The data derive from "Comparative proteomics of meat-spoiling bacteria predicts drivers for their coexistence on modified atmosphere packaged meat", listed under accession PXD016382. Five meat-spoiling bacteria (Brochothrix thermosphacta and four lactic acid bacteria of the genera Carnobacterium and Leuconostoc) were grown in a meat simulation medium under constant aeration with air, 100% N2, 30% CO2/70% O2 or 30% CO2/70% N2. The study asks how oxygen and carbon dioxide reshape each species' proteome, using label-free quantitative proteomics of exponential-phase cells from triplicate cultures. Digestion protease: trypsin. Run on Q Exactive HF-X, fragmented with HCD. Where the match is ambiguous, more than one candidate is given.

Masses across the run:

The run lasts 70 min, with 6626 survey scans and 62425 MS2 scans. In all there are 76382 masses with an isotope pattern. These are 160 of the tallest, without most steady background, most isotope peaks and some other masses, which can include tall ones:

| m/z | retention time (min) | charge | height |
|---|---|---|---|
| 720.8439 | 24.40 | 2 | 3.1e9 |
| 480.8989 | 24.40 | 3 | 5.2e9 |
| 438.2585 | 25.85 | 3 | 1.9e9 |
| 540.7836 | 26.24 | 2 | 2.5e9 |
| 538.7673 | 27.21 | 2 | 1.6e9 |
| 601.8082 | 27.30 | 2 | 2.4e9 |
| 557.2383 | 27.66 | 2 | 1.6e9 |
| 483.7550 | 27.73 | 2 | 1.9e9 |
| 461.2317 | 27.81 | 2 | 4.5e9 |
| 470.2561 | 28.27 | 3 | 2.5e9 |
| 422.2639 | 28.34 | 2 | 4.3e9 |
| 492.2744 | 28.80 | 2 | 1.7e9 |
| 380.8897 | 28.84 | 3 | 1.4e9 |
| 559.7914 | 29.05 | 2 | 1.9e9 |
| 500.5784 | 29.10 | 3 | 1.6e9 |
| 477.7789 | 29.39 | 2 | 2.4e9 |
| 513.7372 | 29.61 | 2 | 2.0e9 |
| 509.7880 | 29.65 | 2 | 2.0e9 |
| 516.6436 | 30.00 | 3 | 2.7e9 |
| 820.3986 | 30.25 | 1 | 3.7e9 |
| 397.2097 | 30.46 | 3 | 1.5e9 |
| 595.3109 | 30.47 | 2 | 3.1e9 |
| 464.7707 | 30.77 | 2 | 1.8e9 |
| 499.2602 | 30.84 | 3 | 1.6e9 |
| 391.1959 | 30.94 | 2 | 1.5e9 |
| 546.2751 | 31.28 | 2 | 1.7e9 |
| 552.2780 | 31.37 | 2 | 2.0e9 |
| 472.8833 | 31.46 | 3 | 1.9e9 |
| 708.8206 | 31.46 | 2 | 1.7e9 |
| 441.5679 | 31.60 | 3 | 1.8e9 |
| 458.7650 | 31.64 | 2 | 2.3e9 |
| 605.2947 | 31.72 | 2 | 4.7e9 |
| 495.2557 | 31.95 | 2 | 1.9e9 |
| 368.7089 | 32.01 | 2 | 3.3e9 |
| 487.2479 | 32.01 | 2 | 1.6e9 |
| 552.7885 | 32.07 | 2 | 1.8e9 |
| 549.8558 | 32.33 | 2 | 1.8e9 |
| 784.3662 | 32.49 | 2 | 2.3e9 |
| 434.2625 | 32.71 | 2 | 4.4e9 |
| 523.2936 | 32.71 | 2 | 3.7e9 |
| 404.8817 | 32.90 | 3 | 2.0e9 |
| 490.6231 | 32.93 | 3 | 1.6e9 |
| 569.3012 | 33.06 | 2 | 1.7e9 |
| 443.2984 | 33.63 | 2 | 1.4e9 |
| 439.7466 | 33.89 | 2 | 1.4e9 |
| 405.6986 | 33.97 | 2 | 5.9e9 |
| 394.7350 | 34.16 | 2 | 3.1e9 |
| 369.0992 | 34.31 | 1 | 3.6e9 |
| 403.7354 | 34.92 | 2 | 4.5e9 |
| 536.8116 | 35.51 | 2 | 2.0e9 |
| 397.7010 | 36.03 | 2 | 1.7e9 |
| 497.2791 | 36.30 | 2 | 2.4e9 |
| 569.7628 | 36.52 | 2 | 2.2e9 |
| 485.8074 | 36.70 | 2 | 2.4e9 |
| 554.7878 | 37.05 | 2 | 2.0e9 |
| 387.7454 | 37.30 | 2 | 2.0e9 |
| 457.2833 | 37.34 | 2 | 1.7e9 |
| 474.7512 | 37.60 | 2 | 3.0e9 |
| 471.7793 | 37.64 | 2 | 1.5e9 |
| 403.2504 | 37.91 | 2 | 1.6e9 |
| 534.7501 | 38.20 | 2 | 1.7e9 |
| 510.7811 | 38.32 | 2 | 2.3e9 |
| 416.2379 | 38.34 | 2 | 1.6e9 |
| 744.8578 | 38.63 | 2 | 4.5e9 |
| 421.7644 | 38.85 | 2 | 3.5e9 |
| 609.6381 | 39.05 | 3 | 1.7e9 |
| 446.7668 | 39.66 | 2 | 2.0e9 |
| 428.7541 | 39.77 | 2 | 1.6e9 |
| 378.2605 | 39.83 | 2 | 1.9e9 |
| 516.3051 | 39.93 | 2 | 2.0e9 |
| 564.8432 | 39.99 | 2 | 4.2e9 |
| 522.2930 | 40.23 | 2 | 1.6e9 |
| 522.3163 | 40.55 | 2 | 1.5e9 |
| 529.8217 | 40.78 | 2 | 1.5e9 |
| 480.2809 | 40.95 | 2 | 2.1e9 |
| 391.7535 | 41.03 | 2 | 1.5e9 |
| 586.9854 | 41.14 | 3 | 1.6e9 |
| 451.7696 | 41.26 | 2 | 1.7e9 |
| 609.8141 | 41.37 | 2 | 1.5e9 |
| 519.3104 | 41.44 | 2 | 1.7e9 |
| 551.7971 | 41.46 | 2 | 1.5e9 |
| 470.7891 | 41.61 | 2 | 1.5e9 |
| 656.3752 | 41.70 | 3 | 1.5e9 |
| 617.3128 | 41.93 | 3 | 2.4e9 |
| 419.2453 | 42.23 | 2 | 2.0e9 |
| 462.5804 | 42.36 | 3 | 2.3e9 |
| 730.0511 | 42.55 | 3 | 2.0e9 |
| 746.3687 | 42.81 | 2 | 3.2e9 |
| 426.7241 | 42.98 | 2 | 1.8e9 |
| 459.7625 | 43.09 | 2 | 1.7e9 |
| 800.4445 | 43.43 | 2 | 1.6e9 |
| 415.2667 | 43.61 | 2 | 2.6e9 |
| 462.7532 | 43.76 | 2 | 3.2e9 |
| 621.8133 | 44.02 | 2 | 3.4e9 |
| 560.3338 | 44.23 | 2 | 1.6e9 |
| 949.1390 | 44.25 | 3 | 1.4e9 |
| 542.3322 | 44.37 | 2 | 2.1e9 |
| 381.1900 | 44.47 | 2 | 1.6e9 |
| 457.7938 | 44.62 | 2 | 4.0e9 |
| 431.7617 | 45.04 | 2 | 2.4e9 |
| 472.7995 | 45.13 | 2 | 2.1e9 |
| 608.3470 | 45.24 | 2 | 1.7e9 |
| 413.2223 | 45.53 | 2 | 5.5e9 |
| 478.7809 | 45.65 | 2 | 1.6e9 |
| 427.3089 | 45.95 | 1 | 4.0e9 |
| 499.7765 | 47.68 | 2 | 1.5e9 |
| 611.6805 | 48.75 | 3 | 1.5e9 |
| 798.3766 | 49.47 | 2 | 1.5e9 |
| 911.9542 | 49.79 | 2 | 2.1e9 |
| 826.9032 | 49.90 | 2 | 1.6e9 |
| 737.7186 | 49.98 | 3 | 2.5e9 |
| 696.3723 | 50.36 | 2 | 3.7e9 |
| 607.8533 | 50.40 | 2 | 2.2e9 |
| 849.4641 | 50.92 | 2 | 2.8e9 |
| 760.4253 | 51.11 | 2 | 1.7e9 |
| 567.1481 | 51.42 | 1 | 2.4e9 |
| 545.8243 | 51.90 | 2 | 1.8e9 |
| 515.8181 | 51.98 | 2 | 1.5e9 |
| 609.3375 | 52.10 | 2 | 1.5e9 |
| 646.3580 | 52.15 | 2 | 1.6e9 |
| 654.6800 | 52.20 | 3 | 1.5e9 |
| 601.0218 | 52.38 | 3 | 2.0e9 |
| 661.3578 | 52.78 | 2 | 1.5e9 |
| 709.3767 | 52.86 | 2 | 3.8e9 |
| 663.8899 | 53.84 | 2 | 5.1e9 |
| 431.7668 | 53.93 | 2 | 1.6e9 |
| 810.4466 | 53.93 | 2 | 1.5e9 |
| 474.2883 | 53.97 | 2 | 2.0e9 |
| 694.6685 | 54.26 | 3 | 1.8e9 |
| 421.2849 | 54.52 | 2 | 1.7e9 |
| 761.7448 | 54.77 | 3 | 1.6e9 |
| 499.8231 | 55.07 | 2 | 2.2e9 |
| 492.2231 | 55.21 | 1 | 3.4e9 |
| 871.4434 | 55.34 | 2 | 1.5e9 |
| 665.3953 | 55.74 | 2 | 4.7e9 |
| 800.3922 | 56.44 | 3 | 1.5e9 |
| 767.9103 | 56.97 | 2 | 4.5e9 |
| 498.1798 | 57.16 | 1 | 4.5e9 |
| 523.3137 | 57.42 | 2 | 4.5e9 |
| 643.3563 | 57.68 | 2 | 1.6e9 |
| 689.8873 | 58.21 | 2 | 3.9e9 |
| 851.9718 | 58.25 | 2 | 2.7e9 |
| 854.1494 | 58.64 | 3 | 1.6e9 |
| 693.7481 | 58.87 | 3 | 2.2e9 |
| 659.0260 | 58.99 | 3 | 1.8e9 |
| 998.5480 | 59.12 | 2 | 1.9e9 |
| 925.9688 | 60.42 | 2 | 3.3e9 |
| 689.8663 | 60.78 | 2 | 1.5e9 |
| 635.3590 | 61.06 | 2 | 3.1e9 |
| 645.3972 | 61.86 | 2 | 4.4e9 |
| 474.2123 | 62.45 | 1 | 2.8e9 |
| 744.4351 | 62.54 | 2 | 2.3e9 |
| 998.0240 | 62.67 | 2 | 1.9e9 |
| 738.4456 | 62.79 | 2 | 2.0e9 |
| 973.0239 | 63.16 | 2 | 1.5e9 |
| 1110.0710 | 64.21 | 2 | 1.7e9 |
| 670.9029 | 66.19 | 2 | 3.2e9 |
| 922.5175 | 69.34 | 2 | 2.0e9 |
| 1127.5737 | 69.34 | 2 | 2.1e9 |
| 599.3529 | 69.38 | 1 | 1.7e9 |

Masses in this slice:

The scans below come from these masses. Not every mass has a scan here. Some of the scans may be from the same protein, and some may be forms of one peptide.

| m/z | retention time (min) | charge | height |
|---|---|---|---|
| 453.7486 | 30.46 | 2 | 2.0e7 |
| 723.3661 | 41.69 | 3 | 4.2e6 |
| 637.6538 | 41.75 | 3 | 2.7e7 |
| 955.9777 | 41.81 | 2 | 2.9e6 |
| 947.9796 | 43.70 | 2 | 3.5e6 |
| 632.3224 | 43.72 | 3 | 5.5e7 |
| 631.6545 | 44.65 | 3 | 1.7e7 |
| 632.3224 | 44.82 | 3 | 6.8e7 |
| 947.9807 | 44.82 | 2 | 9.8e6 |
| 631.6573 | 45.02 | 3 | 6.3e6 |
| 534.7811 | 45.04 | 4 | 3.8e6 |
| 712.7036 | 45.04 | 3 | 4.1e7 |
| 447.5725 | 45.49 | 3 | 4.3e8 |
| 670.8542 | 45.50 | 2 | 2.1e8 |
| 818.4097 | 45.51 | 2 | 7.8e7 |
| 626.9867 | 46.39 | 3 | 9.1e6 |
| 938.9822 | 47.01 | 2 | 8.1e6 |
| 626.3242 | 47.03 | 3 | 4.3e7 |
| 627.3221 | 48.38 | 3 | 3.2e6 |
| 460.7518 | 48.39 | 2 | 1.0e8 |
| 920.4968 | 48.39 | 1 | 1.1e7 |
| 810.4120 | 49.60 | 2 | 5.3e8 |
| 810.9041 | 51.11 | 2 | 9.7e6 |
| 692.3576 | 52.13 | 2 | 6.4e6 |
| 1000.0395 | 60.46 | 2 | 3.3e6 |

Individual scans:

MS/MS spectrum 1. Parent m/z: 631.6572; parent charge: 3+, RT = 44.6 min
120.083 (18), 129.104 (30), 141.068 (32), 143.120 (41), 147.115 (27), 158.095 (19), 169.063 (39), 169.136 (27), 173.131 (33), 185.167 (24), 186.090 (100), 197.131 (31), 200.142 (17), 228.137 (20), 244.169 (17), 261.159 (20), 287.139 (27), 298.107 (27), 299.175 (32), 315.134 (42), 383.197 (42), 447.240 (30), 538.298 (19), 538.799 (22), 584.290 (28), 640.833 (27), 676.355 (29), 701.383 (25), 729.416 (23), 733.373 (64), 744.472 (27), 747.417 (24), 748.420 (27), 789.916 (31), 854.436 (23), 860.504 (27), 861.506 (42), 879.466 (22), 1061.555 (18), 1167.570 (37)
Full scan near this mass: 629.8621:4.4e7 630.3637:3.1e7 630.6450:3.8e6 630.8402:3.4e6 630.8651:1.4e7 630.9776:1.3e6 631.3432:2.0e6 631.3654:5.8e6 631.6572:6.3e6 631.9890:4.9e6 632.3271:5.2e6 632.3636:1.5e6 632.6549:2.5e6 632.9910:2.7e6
Interpretation: ANELNALSTAEM(ox)VEKEK (good, 90%)
Source protein: Large ribosomal subunit protein uL29 (rpmC, A0AAW9K7R5)
Assignments: b2 186.090, y13 2+ 733.373, b3 315.134, b2-NH3 169.063, y10 1167.570, internal-LNA 299.175, y14 2+ 789.916, y1-H2O 129.104, y12 2+ 676.355, y10 2+ 584.290, y11 2+ 640.833, b3-NH3 298.107, y1 147.115, a3 287.139, y15 2+ 854.436, internal-LN 228.137, a2 158.095, internal-LN-CO 200.142

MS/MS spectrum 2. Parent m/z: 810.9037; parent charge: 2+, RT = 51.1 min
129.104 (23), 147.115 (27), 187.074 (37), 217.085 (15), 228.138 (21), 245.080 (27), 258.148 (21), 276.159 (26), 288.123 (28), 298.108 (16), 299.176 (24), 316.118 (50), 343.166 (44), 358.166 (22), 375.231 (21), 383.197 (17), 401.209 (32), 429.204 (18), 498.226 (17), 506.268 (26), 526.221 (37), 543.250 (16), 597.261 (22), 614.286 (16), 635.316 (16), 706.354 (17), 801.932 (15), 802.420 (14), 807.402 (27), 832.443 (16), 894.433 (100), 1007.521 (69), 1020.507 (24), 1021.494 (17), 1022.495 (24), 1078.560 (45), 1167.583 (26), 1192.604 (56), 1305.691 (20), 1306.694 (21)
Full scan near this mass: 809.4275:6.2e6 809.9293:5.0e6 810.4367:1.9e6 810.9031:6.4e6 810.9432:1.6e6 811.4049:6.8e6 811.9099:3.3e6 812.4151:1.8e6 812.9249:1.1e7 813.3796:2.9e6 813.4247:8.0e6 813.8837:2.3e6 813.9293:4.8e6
Interpretation: AN(deam)ELNALSTAEMVEK (firm, 98%)
Source protein: Large ribosomal subunit protein uL29 (rpmC, A0AAW9K7R5)
Assignments: y8 894.433, y9 1007.521, y11 1192.604, b3 316.118, y10 1078.560, b5-NH3 526.221, b2 187.074, a4 401.209, a3 288.123, internal-N(deam)E 245.080, y7 807.402, y1 147.115, y4 506.268, y2 276.159, internal-LNA 299.176, y1-H2O 129.104, internal-N(deam)EL 358.166, b6-NH3 597.261, internal-LN 228.138, y3 375.231, y12 isotope 1306.694, y2-H2O 258.148, y12 1305.691, b4 429.204, y6 706.354, b6 614.286, y5 635.316, b3-H2O 298.108, b5 543.250, internal-N(deam)E-CO 217.085

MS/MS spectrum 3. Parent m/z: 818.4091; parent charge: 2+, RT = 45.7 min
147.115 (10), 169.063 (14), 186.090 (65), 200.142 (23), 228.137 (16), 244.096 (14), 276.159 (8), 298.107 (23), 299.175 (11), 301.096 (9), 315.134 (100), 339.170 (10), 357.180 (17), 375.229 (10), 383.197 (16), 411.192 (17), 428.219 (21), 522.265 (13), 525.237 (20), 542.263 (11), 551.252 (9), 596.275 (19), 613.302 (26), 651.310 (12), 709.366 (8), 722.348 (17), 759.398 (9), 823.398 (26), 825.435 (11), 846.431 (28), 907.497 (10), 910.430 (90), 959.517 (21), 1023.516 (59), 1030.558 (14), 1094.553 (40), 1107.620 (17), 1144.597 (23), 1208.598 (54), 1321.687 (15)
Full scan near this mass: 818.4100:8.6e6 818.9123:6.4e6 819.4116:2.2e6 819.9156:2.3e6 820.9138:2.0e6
Against scan 1, the neutral mass is about 257.15 Da lighter. Recurring here: scan 1's b2, b3 and y1. Shifted by that mass: that scan's y10 to 910.430 (y8 here).
Interpretation: ANELNALSTAEM(ox)VEK (firm, 99%)
Source protein: Large ribosomal subunit protein uL29 (rpmC, A0AAW9K7R5)
Assignments: b3 315.134, y8 910.430, b2 186.090, y9 1023.516, y11 1208.598, y10 1094.553, y8-CH4SO 846.431, y7 823.398, b6 613.302, y11-CH4SO 1144.597, b3-NH3 298.107, internal-LN-CO 200.142, y9-CH4SO 959.517, b4 428.219, b5-NH3 525.237, b6-NH3 596.275, y6 722.348, b4-NH3 411.192, internal-NEL 357.180, internal-LN 228.137, y12 1321.687, b2-NH3 169.063, internal-NE 244.096, y10-CH4SO 1030.558, y4 522.265, y5 651.310, b5 542.263, internal-LNA 299.175, internal-NEL-H2O 339.170, y1 147.115, y3 375.229, y7-CH4SO 759.398, y2 276.159, b7-NH3 709.366

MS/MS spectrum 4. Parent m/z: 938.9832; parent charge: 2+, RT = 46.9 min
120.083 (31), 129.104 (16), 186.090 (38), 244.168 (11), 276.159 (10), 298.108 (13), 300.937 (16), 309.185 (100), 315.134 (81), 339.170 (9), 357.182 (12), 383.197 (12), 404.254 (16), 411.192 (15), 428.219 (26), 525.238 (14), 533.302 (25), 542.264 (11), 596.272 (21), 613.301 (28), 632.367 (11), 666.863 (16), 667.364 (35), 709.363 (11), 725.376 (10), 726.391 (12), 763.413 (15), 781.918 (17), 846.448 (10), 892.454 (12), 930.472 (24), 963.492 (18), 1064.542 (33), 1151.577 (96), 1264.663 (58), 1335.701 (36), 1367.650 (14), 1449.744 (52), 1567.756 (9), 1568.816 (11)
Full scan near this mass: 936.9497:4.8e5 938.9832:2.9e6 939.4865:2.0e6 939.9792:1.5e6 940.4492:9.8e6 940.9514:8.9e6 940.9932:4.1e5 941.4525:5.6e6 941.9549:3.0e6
Against scan 1, this peptide measures about 16.00 Da lighter. Shared peaks include that scan's b2 and b3. Shifted by that mass, divided by the ion's charge: scan 1's y10 to 1151.577, y13 2+ to 725.376, y14 2+ to 781.918, y15 2+ to 846.448.
Interpretation: ANELNALSTAEMVEKEK (firm, 99%)
Source protein: Large ribosomal subunit protein uL29 (rpmC, A0AAW9K7R5)
Assignments: y10 1151.577, b3 315.134, y11 1264.663, y13 1449.744, b2 186.090, y12 1335.701, y9 1064.542, b6 613.301, b4 428.219, y4 533.302, prec-NH3 2+ 930.472, b6-NH3 596.272, y8 963.492, y14 2+ 781.918, y3 404.254, y1-H2O 129.104, b4-NH3 411.192, y6 763.413, b5-NH3 525.238, b3-NH3 298.108, internal-NEL 357.182, b7 726.391, y7 892.454, b7-NH3 709.363, y5 632.367, b5 542.264, y13 2+ 725.376, y2 276.159, y15 2+ 846.448, internal-NEL-H2O 339.170

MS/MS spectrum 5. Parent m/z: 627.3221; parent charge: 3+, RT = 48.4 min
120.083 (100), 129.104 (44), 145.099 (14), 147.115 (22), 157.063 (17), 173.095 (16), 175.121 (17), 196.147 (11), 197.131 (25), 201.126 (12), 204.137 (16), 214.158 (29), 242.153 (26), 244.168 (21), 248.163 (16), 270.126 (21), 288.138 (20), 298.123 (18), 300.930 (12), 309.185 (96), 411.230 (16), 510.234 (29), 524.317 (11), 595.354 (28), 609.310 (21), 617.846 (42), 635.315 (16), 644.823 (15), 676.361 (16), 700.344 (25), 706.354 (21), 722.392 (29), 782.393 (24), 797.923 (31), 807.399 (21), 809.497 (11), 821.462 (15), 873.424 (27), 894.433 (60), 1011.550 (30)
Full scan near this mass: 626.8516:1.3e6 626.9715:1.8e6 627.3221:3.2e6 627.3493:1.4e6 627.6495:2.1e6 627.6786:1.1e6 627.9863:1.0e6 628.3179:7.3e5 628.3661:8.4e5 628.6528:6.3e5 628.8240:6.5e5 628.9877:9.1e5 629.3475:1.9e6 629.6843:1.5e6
Interpretation: MKANELN(deam)ALSTAEMVEK (tentative, 40%); alternatively MKAN(deam)ELNALSTAEMVEK (tentative, 40%); alternatively MKANELNALSTAEMVEK picked at isotope +1 (speculative, 5%)
Source protein: Large ribosomal subunit protein uL29 (rpmC, A0AAW9K7R5)
Assignments for the first candidate: y8 894.433, y1-H2O 129.104, b8 873.424, y1 147.115, y6 706.354, y7 807.399, y5 635.315

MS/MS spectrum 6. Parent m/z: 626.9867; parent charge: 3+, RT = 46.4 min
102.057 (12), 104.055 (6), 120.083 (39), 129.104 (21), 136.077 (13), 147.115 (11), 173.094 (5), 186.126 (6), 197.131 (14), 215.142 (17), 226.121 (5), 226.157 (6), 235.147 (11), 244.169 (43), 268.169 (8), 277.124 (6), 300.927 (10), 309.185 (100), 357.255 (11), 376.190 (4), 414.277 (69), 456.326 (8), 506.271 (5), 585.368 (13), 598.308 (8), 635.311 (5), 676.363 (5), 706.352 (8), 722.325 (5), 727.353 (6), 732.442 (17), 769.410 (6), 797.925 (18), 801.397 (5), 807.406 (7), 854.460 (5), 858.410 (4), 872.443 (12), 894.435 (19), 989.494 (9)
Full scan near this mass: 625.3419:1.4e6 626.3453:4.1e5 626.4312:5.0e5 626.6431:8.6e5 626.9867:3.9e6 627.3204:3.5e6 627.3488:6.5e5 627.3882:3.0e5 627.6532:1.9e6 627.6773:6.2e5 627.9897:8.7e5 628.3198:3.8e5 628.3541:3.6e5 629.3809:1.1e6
Against scan 2, this peptide measures about 258.15 Da heavier. Recurring here: that scan's y1, y4, y5, y6, y7 and y8. Shifted by that mass: scan 2's b5 to 801.397 (b7 here), b6 to 872.443 (b8 here).
Interpretation: MKANELNALSTAEMVEK (good, 90%)
Source protein: Large ribosomal subunit protein uL29 (rpmC, A0AAW9K7R5)
Assignments: y1-H2O 129.104, y8 894.435, b8 872.443, imm. E 102.057, y1 147.115, y6 706.352, y7 807.406, imm. M 104.055, y5 635.311, y4 506.271, b7 801.397, b16-NH3 2+ 858.410
Probable co-eluting peptide: EINKMEEDGTFEVLPK [z=3] - y2 244.169, y3 357.255, y4 456.326, y5 585.368, y6 732.442

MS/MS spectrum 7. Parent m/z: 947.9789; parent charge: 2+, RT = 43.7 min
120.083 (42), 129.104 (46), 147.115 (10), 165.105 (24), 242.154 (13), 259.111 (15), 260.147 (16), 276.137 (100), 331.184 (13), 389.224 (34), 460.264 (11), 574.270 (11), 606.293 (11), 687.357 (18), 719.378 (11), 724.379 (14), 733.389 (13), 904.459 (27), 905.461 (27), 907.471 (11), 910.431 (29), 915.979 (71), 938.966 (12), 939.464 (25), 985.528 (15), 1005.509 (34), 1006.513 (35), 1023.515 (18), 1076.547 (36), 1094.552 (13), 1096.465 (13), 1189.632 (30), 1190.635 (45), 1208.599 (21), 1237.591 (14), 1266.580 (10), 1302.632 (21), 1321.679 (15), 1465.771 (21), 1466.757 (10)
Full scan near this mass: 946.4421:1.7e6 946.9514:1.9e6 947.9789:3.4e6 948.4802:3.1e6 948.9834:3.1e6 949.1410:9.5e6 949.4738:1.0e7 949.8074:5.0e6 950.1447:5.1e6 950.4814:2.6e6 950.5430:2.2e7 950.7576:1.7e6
Compared with scan 3, this peptide measures about 259.14 Da heavier. Shared peaks include that scan's y1, y8, y9, y10, y11 and y12. Moved by the same mass: that scan's b3 to 574.270 (b5 here), b4 to 687.357 (b6 here).
Interpretation: MKANELNALSTAEM(ox)VEK (firm, 99%)
Source protein: Large ribosomal subunit protein uL29 (rpmC, A0AAW9K7R5)
Assignments: prec-CH4SO 2+ 915.979, y1-H2O 129.104, y10-H2O 1076.547, y9-H2O isotope 1006.513, y9-H2O 1005.509, y8 910.431, prec-NH3 2+ 939.464, y11 1208.599, y9 1023.515, b6 687.357, b2 260.147, b9 985.528, y12 1321.679, y10 1094.552, b3 331.184, prec-H2O 2+ 938.966, b5 574.270, y1 147.115

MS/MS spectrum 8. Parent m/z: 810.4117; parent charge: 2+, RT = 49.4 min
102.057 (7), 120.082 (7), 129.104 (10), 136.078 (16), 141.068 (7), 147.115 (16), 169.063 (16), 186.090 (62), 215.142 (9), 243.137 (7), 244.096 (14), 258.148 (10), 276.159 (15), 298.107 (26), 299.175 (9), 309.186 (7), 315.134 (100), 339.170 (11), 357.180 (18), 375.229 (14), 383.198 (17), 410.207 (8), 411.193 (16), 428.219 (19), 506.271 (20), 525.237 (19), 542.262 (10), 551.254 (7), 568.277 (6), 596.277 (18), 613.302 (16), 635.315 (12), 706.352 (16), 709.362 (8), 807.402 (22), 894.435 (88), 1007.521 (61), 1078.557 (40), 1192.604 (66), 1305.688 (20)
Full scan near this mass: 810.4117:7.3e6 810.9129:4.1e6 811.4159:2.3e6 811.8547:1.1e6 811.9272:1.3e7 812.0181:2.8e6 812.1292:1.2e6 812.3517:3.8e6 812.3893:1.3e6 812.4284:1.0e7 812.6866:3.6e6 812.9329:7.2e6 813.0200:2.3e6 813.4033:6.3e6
Against scan 2, this peptide measures about 0.98 Da lighter. Recurring here: that scan's y5, y6, y7, y8, y9, y10, y11 and y12. Moved by the same mass: that scan's b2 to 186.090, b3 to 315.134, b4 to 428.219, b5 to 542.262, b6 to 613.302.
Interpretation: ANELNALSTAEMVEK (firm, 99%)
Source protein: Large ribosomal subunit protein uL29 (rpmC, A0AAW9K7R5)
Assignments: b3 315.134, y8 894.435, y11 1192.604, b2 186.090, y9 1007.521, y10 1078.557, b3-NH3 298.107, y7 807.402, y12 1305.688, y4 506.271, b4 428.219, b5-NH3 525.237, internal-NEL 357.180, b6-NH3 596.277, b2-NH3 169.063, b4-NH3 411.193, b6 613.302, y1 147.115, y6 706.352, y2 276.159, internal-NE 244.096, y3 375.229, y5 635.315, internal-NEL-H2O 339.170, b5 542.262, y1-H2O 129.104, y2-H2O 258.148, internal-EL-CO 215.142, internal-LNA 299.175, b7-NH3 709.362, b4-H2O 410.207, imm. E 102.057, internal-EL 243.137

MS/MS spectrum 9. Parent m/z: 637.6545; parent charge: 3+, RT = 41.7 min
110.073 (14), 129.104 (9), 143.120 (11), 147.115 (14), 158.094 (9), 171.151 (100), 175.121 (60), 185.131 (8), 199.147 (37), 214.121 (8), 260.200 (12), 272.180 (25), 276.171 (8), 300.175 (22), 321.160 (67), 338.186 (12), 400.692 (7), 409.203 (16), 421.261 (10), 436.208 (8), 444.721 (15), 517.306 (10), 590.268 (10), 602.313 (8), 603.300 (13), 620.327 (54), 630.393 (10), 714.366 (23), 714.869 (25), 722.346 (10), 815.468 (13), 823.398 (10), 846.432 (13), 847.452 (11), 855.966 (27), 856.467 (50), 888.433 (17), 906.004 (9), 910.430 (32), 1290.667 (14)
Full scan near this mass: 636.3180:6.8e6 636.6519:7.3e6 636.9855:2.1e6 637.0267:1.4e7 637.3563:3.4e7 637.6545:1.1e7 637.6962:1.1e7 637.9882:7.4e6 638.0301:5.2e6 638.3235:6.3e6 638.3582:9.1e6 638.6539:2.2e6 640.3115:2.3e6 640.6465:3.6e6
Against scan 7, this peptide measures about 16.00 Da heavier. The peaks in common include scan 7's y1 and y8. Moved by the same mass: that scan's b5 to 590.268.
Interpretation: M(ox)KANELNALSTAEM(ox)VEK (good, 90%)
Source protein: Large ribosomal subunit protein uL29 (rpmC, A0AAW9K7R5)
Assignments: y8 910.430, b8 888.433, b7 2+ 409.203, b8 2+ 444.721, y1 147.115, y8-CH4SO 846.432, b5 590.268, y6 722.346, y7 823.398, y1-H2O 129.104, b8-NH3 2+ 436.208, b7-NH3 2+ 400.692
Probable co-eluting peptide: VVALVHGETSTGQIQELK [z=3] - b2 199.147, y2 260.200, y4 517.306, y5 630.393, y7 815.468, y12 1290.667

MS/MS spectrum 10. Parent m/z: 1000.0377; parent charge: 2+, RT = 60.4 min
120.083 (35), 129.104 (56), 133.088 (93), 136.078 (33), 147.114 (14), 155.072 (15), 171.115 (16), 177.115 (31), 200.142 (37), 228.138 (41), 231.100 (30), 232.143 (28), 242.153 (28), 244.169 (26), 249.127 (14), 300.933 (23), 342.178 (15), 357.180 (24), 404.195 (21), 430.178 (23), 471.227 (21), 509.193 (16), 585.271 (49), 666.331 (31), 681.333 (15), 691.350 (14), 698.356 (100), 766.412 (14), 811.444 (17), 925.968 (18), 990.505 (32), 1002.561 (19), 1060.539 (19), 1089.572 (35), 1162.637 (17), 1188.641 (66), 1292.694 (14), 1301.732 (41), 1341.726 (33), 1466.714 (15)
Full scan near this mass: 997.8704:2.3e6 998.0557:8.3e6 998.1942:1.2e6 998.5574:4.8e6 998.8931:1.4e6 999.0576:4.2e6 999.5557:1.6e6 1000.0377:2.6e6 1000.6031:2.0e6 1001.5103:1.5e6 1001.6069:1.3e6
Interpretation: not identified

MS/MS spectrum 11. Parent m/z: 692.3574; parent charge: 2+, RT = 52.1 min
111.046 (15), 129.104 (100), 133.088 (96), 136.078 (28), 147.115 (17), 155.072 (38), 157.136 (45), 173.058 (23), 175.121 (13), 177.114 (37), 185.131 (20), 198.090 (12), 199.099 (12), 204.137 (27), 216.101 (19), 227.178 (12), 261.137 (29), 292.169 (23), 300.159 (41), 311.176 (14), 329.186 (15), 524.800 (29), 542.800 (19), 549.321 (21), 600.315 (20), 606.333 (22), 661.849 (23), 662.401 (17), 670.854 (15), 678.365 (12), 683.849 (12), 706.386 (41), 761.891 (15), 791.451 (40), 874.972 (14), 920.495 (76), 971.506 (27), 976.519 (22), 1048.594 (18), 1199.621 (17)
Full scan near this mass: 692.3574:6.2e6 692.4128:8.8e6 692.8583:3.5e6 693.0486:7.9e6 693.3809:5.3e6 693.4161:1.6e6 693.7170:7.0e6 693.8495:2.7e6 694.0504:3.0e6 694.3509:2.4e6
Interpretation: (carb)-EYKEELFNLR (good, 85%)
Source protein: Large ribosomal subunit protein uL29 (rpmC, A0AAW9K7R5)
Assignments: y7 920.495, y6 791.451, y8 2+ 524.800, imm. Y 136.078, b1 173.058, y9 2+ 606.333, y4 549.321, y8 1048.594, y5 662.401, y1 175.121, prec-NH3 2+ 683.849

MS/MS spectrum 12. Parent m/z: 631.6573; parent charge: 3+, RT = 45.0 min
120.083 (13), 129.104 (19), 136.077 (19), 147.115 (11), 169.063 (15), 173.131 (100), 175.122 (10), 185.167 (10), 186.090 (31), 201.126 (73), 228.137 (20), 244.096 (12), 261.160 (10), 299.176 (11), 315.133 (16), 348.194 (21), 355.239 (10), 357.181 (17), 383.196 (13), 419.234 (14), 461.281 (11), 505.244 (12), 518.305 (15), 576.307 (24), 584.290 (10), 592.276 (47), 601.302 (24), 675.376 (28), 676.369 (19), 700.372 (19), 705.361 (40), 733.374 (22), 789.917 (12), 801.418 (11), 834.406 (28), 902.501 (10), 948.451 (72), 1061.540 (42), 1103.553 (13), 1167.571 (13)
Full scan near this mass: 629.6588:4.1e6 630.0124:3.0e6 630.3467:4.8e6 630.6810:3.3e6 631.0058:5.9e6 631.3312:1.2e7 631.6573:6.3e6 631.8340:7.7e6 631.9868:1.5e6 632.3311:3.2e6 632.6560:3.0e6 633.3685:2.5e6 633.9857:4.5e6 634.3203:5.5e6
Same precursor as scan 1 and at about the same time. Shared peaks include that scan's b2, b3, y1, y10, y10 2+, y13 2+ and y14 2+.
Interpretation: ANELNALSTAEM(ox)VEKEK (good, 90%)
Source protein: Large ribosomal subunit protein uL29 (rpmC, A0AAW9K7R5)
Assignments: b2 186.090, y13 2+ 733.374, y1-H2O 129.104, b3 315.133, b2-NH3 169.063, y10 1167.571, y14 2+ 789.917, y1 147.115, y10 2+ 584.290
Probable co-eluting peptide: TRDIDVTTSNLVDISNK [z=3] - y2 261.160, y3 348.194, y4 461.281, y5 576.307, b5 601.302, y6 675.376, b6 700.372, b7 801.418, y8 902.501, b10 1103.553

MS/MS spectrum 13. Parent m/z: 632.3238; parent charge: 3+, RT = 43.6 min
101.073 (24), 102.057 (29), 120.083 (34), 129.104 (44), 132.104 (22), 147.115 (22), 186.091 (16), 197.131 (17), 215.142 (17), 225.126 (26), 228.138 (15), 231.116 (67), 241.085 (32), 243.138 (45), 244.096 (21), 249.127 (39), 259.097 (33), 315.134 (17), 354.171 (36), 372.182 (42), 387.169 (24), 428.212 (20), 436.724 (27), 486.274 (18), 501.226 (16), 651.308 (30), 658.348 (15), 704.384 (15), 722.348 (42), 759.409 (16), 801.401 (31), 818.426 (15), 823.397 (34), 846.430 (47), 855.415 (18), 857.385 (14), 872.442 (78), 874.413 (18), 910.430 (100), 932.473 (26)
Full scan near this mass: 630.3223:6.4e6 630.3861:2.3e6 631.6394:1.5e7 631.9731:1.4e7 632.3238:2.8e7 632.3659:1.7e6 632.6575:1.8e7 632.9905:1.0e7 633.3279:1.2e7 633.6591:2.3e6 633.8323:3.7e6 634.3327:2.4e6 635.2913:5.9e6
Against scan 9, the neutral mass is about 15.99 Da lighter. The peaks in common include scan 9's y1, y6, y7 and y8. Moved by the same mass, divided by the ion's charge: scan 9's b8 to 872.442, b8 2+ to 436.724.
Interpretation: MKANELNALSTAEM(ox)VEK (good, 90%)
Source protein: Large ribosomal subunit protein uL29 (rpmC, A0AAW9K7R5)
Assignments: y8 910.430, b8 872.442, y8-CH4SO 846.430, y1-H2O 129.104, y6 722.348, y7 823.397, b7 801.401, y5 651.308, imm. E 102.057, b8 2+ 436.724, y1 147.115, b8-NH3 2+ 428.212, b8-NH3 855.415, internal-ANE 315.134, y6-CH4SO 658.348
Probable co-eluting peptide: EFQENEALNNAFTHTK [z=3] - y4 486.274, y6 704.384, y7 818.426, y8 932.473

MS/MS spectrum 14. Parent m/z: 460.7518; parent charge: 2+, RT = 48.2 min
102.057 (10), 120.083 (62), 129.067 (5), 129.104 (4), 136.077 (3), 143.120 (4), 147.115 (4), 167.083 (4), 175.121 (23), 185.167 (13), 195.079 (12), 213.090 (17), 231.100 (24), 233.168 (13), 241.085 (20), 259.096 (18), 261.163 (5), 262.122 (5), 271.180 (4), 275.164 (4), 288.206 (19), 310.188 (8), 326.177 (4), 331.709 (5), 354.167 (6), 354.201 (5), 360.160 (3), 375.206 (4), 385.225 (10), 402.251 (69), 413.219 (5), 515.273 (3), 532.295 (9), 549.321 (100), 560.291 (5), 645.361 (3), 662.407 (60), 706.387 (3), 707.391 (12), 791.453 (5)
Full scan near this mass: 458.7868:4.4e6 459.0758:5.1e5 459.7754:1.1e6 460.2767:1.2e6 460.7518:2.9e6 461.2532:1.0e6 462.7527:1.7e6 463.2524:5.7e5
Relative to scan 11, the neutral mass is about 463.21 Da lighter. Recurring here: scan 11's y1, y4, y5 and y6.
Interpretation: EELFNLR (firm, 99%)
Source protein: Large ribosomal subunit protein uL29 (rpmC, A0AAW9K7R5)
Assignments: y4 549.321, y3 402.251, imm. F 120.083, y5 662.407, a2 231.100, y1 175.121, b2-H2O 241.085, y2 288.206, b2 259.096, internal-LF-CO 233.168, y3-NH3 385.225, a1 102.057, y4-NH3 532.295, b3-H2O 354.167, y6 791.453, y5 2+ 331.709, internal-FN 262.122, internal-LF 261.163, y4 2+ 275.164, internal-LFN 375.206, y2-NH3 271.180

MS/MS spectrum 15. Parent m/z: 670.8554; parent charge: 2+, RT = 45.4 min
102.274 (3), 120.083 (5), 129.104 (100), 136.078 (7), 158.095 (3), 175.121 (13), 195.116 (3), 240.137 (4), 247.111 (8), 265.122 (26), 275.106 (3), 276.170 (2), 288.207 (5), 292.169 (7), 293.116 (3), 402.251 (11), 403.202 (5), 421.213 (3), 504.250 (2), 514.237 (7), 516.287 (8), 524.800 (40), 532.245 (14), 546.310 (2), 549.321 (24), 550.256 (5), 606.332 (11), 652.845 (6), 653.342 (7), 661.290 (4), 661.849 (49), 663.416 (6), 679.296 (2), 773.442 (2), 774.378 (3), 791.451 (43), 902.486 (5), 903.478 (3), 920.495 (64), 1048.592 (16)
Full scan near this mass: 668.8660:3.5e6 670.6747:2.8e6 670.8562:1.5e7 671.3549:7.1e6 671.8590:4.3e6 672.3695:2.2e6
Compared with scan 11, the neutral mass is about 43.00 Da lighter. The peaks in common include that scan's y1, y4, y6, y7, y8, y8 2+ and y9 2+.
Interpretation: EYKEELFNLR (firm, 99%)
Source protein: Large ribosomal subunit protein uL29 (rpmC, A0AAW9K7R5)
Assignments: y7 920.495, prec-H2O 2+ 661.849, y6 791.451, y8 2+ 524.800, a2 265.122, y4 549.321, y8 1048.592, b4-H2O 532.245, y1 175.121, y3 402.251, y9 2+ 606.332, y8-NH3 2+ 516.287, internal-YK 292.169, imm. Y 136.078, b4 550.256, imm. F 120.083, y2 288.207, y7-H2O 902.486, b3-H2O 403.202, b5-H2O 661.290, b3 421.213, b2 293.116, b2-H2O 275.106, b6-H2O 774.378, y1-NH3 158.095, y6-H2O 773.442, b5 679.296, internal-ELFN 504.250

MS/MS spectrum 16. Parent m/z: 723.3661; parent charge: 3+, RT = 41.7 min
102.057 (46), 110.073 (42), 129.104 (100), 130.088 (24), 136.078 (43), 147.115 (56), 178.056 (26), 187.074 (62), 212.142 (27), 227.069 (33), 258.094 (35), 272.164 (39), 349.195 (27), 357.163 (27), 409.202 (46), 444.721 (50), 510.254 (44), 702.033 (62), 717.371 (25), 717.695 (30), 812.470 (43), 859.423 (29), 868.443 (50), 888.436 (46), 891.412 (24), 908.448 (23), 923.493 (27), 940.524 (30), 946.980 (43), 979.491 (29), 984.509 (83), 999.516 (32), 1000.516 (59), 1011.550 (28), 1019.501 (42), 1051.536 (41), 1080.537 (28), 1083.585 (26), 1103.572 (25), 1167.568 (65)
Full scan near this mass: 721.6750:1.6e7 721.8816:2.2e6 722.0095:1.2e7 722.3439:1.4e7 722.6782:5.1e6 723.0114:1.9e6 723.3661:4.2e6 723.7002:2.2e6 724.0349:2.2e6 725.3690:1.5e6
Compared with scan 9, the neutral mass is about 257.13 Da heavier. The peaks in common include scan 9's b7 2+, b8, b8 2+ and y1. Moved by the same mass: scan 9's y6 to 979.491 (y8 here), y7 to 1080.537 (y9 here), y8 to 1167.568 (y10 here).
Interpretation: M(ox)KANELNALSTAEM(ox)VEKEK (good, 90%)
Source protein: Large ribosomal subunit protein uL29 (rpmC, A0AAW9K7R5)
Assignments: y1-H2O 129.104, y10 1167.568, prec-CH4SO 3+ 702.033, y1 147.115, b8 2+ 444.721, b8 888.436, b7 2+ 409.202, imm. E 102.057, y17 2+ 946.980, internal-ALS 272.164, prec-NH3 3+ 717.695, y8 979.491, y9 1080.537, b2-CH4SO 212.142, prec-H2O 3+ 717.371, y10-CH4SO 1103.572, y1-NH3 130.088, y7 908.448

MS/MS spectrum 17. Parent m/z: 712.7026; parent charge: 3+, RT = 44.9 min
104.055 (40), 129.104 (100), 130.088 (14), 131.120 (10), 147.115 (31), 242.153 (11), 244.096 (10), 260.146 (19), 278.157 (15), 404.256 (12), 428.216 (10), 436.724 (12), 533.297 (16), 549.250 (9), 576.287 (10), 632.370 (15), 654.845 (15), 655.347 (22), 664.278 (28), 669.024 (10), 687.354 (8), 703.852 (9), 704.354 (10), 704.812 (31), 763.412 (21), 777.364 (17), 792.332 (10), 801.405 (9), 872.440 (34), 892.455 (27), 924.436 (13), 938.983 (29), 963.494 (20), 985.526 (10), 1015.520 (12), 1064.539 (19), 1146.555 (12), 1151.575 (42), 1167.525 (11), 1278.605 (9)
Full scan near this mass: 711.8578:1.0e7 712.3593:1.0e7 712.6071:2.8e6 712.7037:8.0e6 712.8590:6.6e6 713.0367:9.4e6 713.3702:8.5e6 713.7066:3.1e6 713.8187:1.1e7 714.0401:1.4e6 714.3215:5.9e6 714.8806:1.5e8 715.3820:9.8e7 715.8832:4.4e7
Against scan 6, this peptide measures about 257.15 Da heavier. The peaks in common include scan 6's b7, b8 and y1. Moved by the same mass: that scan's y4 to 763.412 (y6 here), y5 to 892.455 (y7 here), y6 to 963.494 (y8 here), y7 to 1064.539 (y9 here), y8 to 1151.575 (y10 here).
Interpretation: MKANELNALSTAEMVEKEK (firm, 99%)
Source protein: Large ribosomal subunit protein uL29 (rpmC, A0AAW9K7R5)
Assignments: y1-H2O 129.104, y10 1151.575, imm. M 104.055, b8 872.440, y1 147.115, y17 2+ 938.983, y7 892.455, y6 763.412, y8 963.494, y9 1064.539, b2 260.146, y4 533.297, y5 632.370, y1-NH3 130.088, y3 404.256, b8 2+ 436.724, y10 2+ 576.287, b9 985.526, internal-NE 244.096, y18 3+ 669.024, b7 801.405, b6 687.354

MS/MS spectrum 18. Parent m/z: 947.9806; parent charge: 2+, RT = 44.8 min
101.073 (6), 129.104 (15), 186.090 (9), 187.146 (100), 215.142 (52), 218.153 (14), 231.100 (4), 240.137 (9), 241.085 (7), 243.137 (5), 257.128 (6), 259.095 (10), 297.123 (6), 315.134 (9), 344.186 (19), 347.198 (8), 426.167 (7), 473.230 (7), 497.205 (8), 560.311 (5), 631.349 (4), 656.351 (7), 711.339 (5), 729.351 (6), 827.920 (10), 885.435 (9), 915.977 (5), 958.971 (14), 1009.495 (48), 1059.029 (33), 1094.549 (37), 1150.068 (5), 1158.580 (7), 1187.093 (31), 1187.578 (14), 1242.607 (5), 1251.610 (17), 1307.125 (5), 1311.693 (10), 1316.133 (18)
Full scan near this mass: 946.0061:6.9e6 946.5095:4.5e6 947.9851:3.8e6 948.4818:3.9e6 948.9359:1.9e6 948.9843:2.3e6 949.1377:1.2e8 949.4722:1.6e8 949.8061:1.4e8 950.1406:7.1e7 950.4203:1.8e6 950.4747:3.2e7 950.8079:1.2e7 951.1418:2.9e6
Interpretation: MKANELNALSTAEM(ox)VEK (speculative, 30%); alternatively M(ox)KANELNALSTAEMVEK (speculative, 30%)
Positional isomers that this scan does not fully resolve.
Source protein: Large ribosomal subunit protein uL29 (rpmC, A0AAW9K7R5), if the peptide is right
Assignments for the first candidate: y10 1094.549, y1-H2O 129.104

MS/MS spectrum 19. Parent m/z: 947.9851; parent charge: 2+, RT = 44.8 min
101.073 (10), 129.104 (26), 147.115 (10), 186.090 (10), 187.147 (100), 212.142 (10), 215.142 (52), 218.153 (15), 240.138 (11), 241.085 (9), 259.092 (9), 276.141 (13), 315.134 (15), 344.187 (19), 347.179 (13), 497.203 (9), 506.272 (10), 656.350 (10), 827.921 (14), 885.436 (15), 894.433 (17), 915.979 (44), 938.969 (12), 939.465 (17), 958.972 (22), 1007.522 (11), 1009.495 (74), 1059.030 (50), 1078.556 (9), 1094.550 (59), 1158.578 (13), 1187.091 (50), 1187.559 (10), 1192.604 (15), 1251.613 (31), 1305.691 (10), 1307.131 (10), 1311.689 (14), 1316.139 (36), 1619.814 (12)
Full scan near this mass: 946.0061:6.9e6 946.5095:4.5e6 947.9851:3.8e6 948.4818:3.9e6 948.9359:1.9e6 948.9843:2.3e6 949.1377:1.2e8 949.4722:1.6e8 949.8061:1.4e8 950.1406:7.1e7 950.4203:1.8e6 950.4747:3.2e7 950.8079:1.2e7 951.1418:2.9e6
Relative to scan 6, the neutral mass is about 16.02 Da heavier. Shared peaks include scan 6's y1, y4 and y8.
Interpretation: M(ox)KANELNALSTAEMVEK (good, 90%)
Source protein: Large ribosomal subunit protein uL29 (rpmC, A0AAW9K7R5)
Assignments: prec-CH4SO 2+ 915.979, y1-H2O 129.104, prec-NH3 2+ 939.465, y8 894.433, y11 1192.604, b2 276.141, b3 347.179, y15 1619.814, prec-H2O 2+ 938.969, y9 1007.522, y1 147.115, y4 506.272, y12 1305.691, b2-CH4SO 212.142, y10 1078.556

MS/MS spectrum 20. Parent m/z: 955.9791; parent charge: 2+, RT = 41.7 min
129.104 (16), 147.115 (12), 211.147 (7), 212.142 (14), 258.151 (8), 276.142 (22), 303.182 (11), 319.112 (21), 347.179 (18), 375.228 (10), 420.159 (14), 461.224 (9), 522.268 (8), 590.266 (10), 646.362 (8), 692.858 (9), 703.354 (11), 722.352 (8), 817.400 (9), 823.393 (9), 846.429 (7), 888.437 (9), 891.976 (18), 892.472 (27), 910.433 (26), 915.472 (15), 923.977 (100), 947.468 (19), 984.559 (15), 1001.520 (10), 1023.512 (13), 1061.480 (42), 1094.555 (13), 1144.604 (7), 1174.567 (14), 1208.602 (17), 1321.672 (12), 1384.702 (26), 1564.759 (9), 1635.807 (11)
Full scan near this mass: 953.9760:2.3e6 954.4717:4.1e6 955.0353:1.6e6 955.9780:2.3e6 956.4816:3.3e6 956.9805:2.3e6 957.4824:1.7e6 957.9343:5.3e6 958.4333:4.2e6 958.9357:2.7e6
Same neutral mass as scan 9, in a different charge state and at about the same time. The peaks in common include scan 9's b5, b8, y1, y6, y7 and y8.
Interpretation: M(ox)KANELNALSTAEM(ox)VEK (firm, 99%)
Source protein: Large ribosomal subunit protein uL29 (rpmC, A0AAW9K7R5)
Assignments: prec-CH4SO 2+ 923.977, y8 910.433, b2 276.142, prec-NH3 2+ 947.468, b3 347.179, y11 1208.602, y1-H2O 129.104, b2-CH4SO 212.142, y9 1023.512, y10 1094.555, y12 1321.672, y1 147.115, b6 703.354, y15 1635.807, y3 375.228, b9 1001.520, b5 590.266, y14 1564.759, b8 888.437, b7 817.400, y7 823.393, b4 461.224, y6 722.352, y4 522.268, y2-H2O 258.151, y8-CH4SO 846.429, y11-CH4SO 1144.604

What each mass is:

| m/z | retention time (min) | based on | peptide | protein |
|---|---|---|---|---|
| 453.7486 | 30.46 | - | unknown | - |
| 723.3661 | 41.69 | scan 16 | M(ox)KANELNALSTAEM(ox)VEKEK | rpmC |
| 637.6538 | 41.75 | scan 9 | M(ox)KANELNALSTAEM(ox)VEK | rpmC |
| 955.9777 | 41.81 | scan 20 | M(ox)KANELNALSTAEM(ox)VEK | rpmC |
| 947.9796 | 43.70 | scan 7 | MKANELNALSTAEM(ox)VEK | rpmC |
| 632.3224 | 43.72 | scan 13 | MKANELNALSTAEM(ox)VEK | rpmC |
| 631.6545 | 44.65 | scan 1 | ANELNALSTAEM(ox)VEKEK | rpmC |
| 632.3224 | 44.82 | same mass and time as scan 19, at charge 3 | M(ox)KANELNALSTAEMVEK | rpmC |
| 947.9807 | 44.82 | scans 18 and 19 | M(ox)KANELNALSTAEMVEK | rpmC |
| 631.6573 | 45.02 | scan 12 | ANELNALSTAEM(ox)VEKEK | rpmC |
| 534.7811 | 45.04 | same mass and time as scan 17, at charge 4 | MKANELNALSTAEMVEKEK | rpmC |
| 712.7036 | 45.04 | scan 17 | MKANELNALSTAEMVEKEK | rpmC |
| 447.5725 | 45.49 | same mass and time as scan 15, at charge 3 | EYKEELFNLR | rpmC |
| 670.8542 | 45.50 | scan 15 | EYKEELFNLR | rpmC |
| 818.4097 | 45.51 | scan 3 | ANELNALSTAEM(ox)VEK | rpmC |
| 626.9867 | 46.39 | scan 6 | MKANELNALSTAEMVEK | rpmC |
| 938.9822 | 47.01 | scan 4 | ANELNALSTAEMVEKEK | rpmC |
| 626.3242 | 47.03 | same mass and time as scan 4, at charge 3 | ANELNALSTAEMVEKEK | rpmC |
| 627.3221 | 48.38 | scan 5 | MKANELN(deam)ALSTAEMVEK (modification uncertain) | rpmC |
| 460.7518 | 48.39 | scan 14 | EELFNLR | rpmC |
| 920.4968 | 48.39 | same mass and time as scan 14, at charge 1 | EELFNLR | rpmC |
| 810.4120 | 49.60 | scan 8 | ANELNALSTAEMVEK | rpmC |
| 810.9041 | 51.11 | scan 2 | AN(deam)ELNALSTAEMVEK | rpmC |
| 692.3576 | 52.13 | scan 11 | (carb)-EYKEELFNLR | rpmC |
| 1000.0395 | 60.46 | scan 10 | unknown | - |

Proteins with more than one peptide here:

- Scans 1, 2, 3, 4, 5, 6, 7, 8, 9, 11, 12, 13, 14, 15, 16, 17, 19 and 20: 6 peptides of Large ribosomal subunit protein uL29 (rpmC, A0AAW9K7R5). These scans cover residues 1-29 of its 64 residues. Scan 18 may belong here too.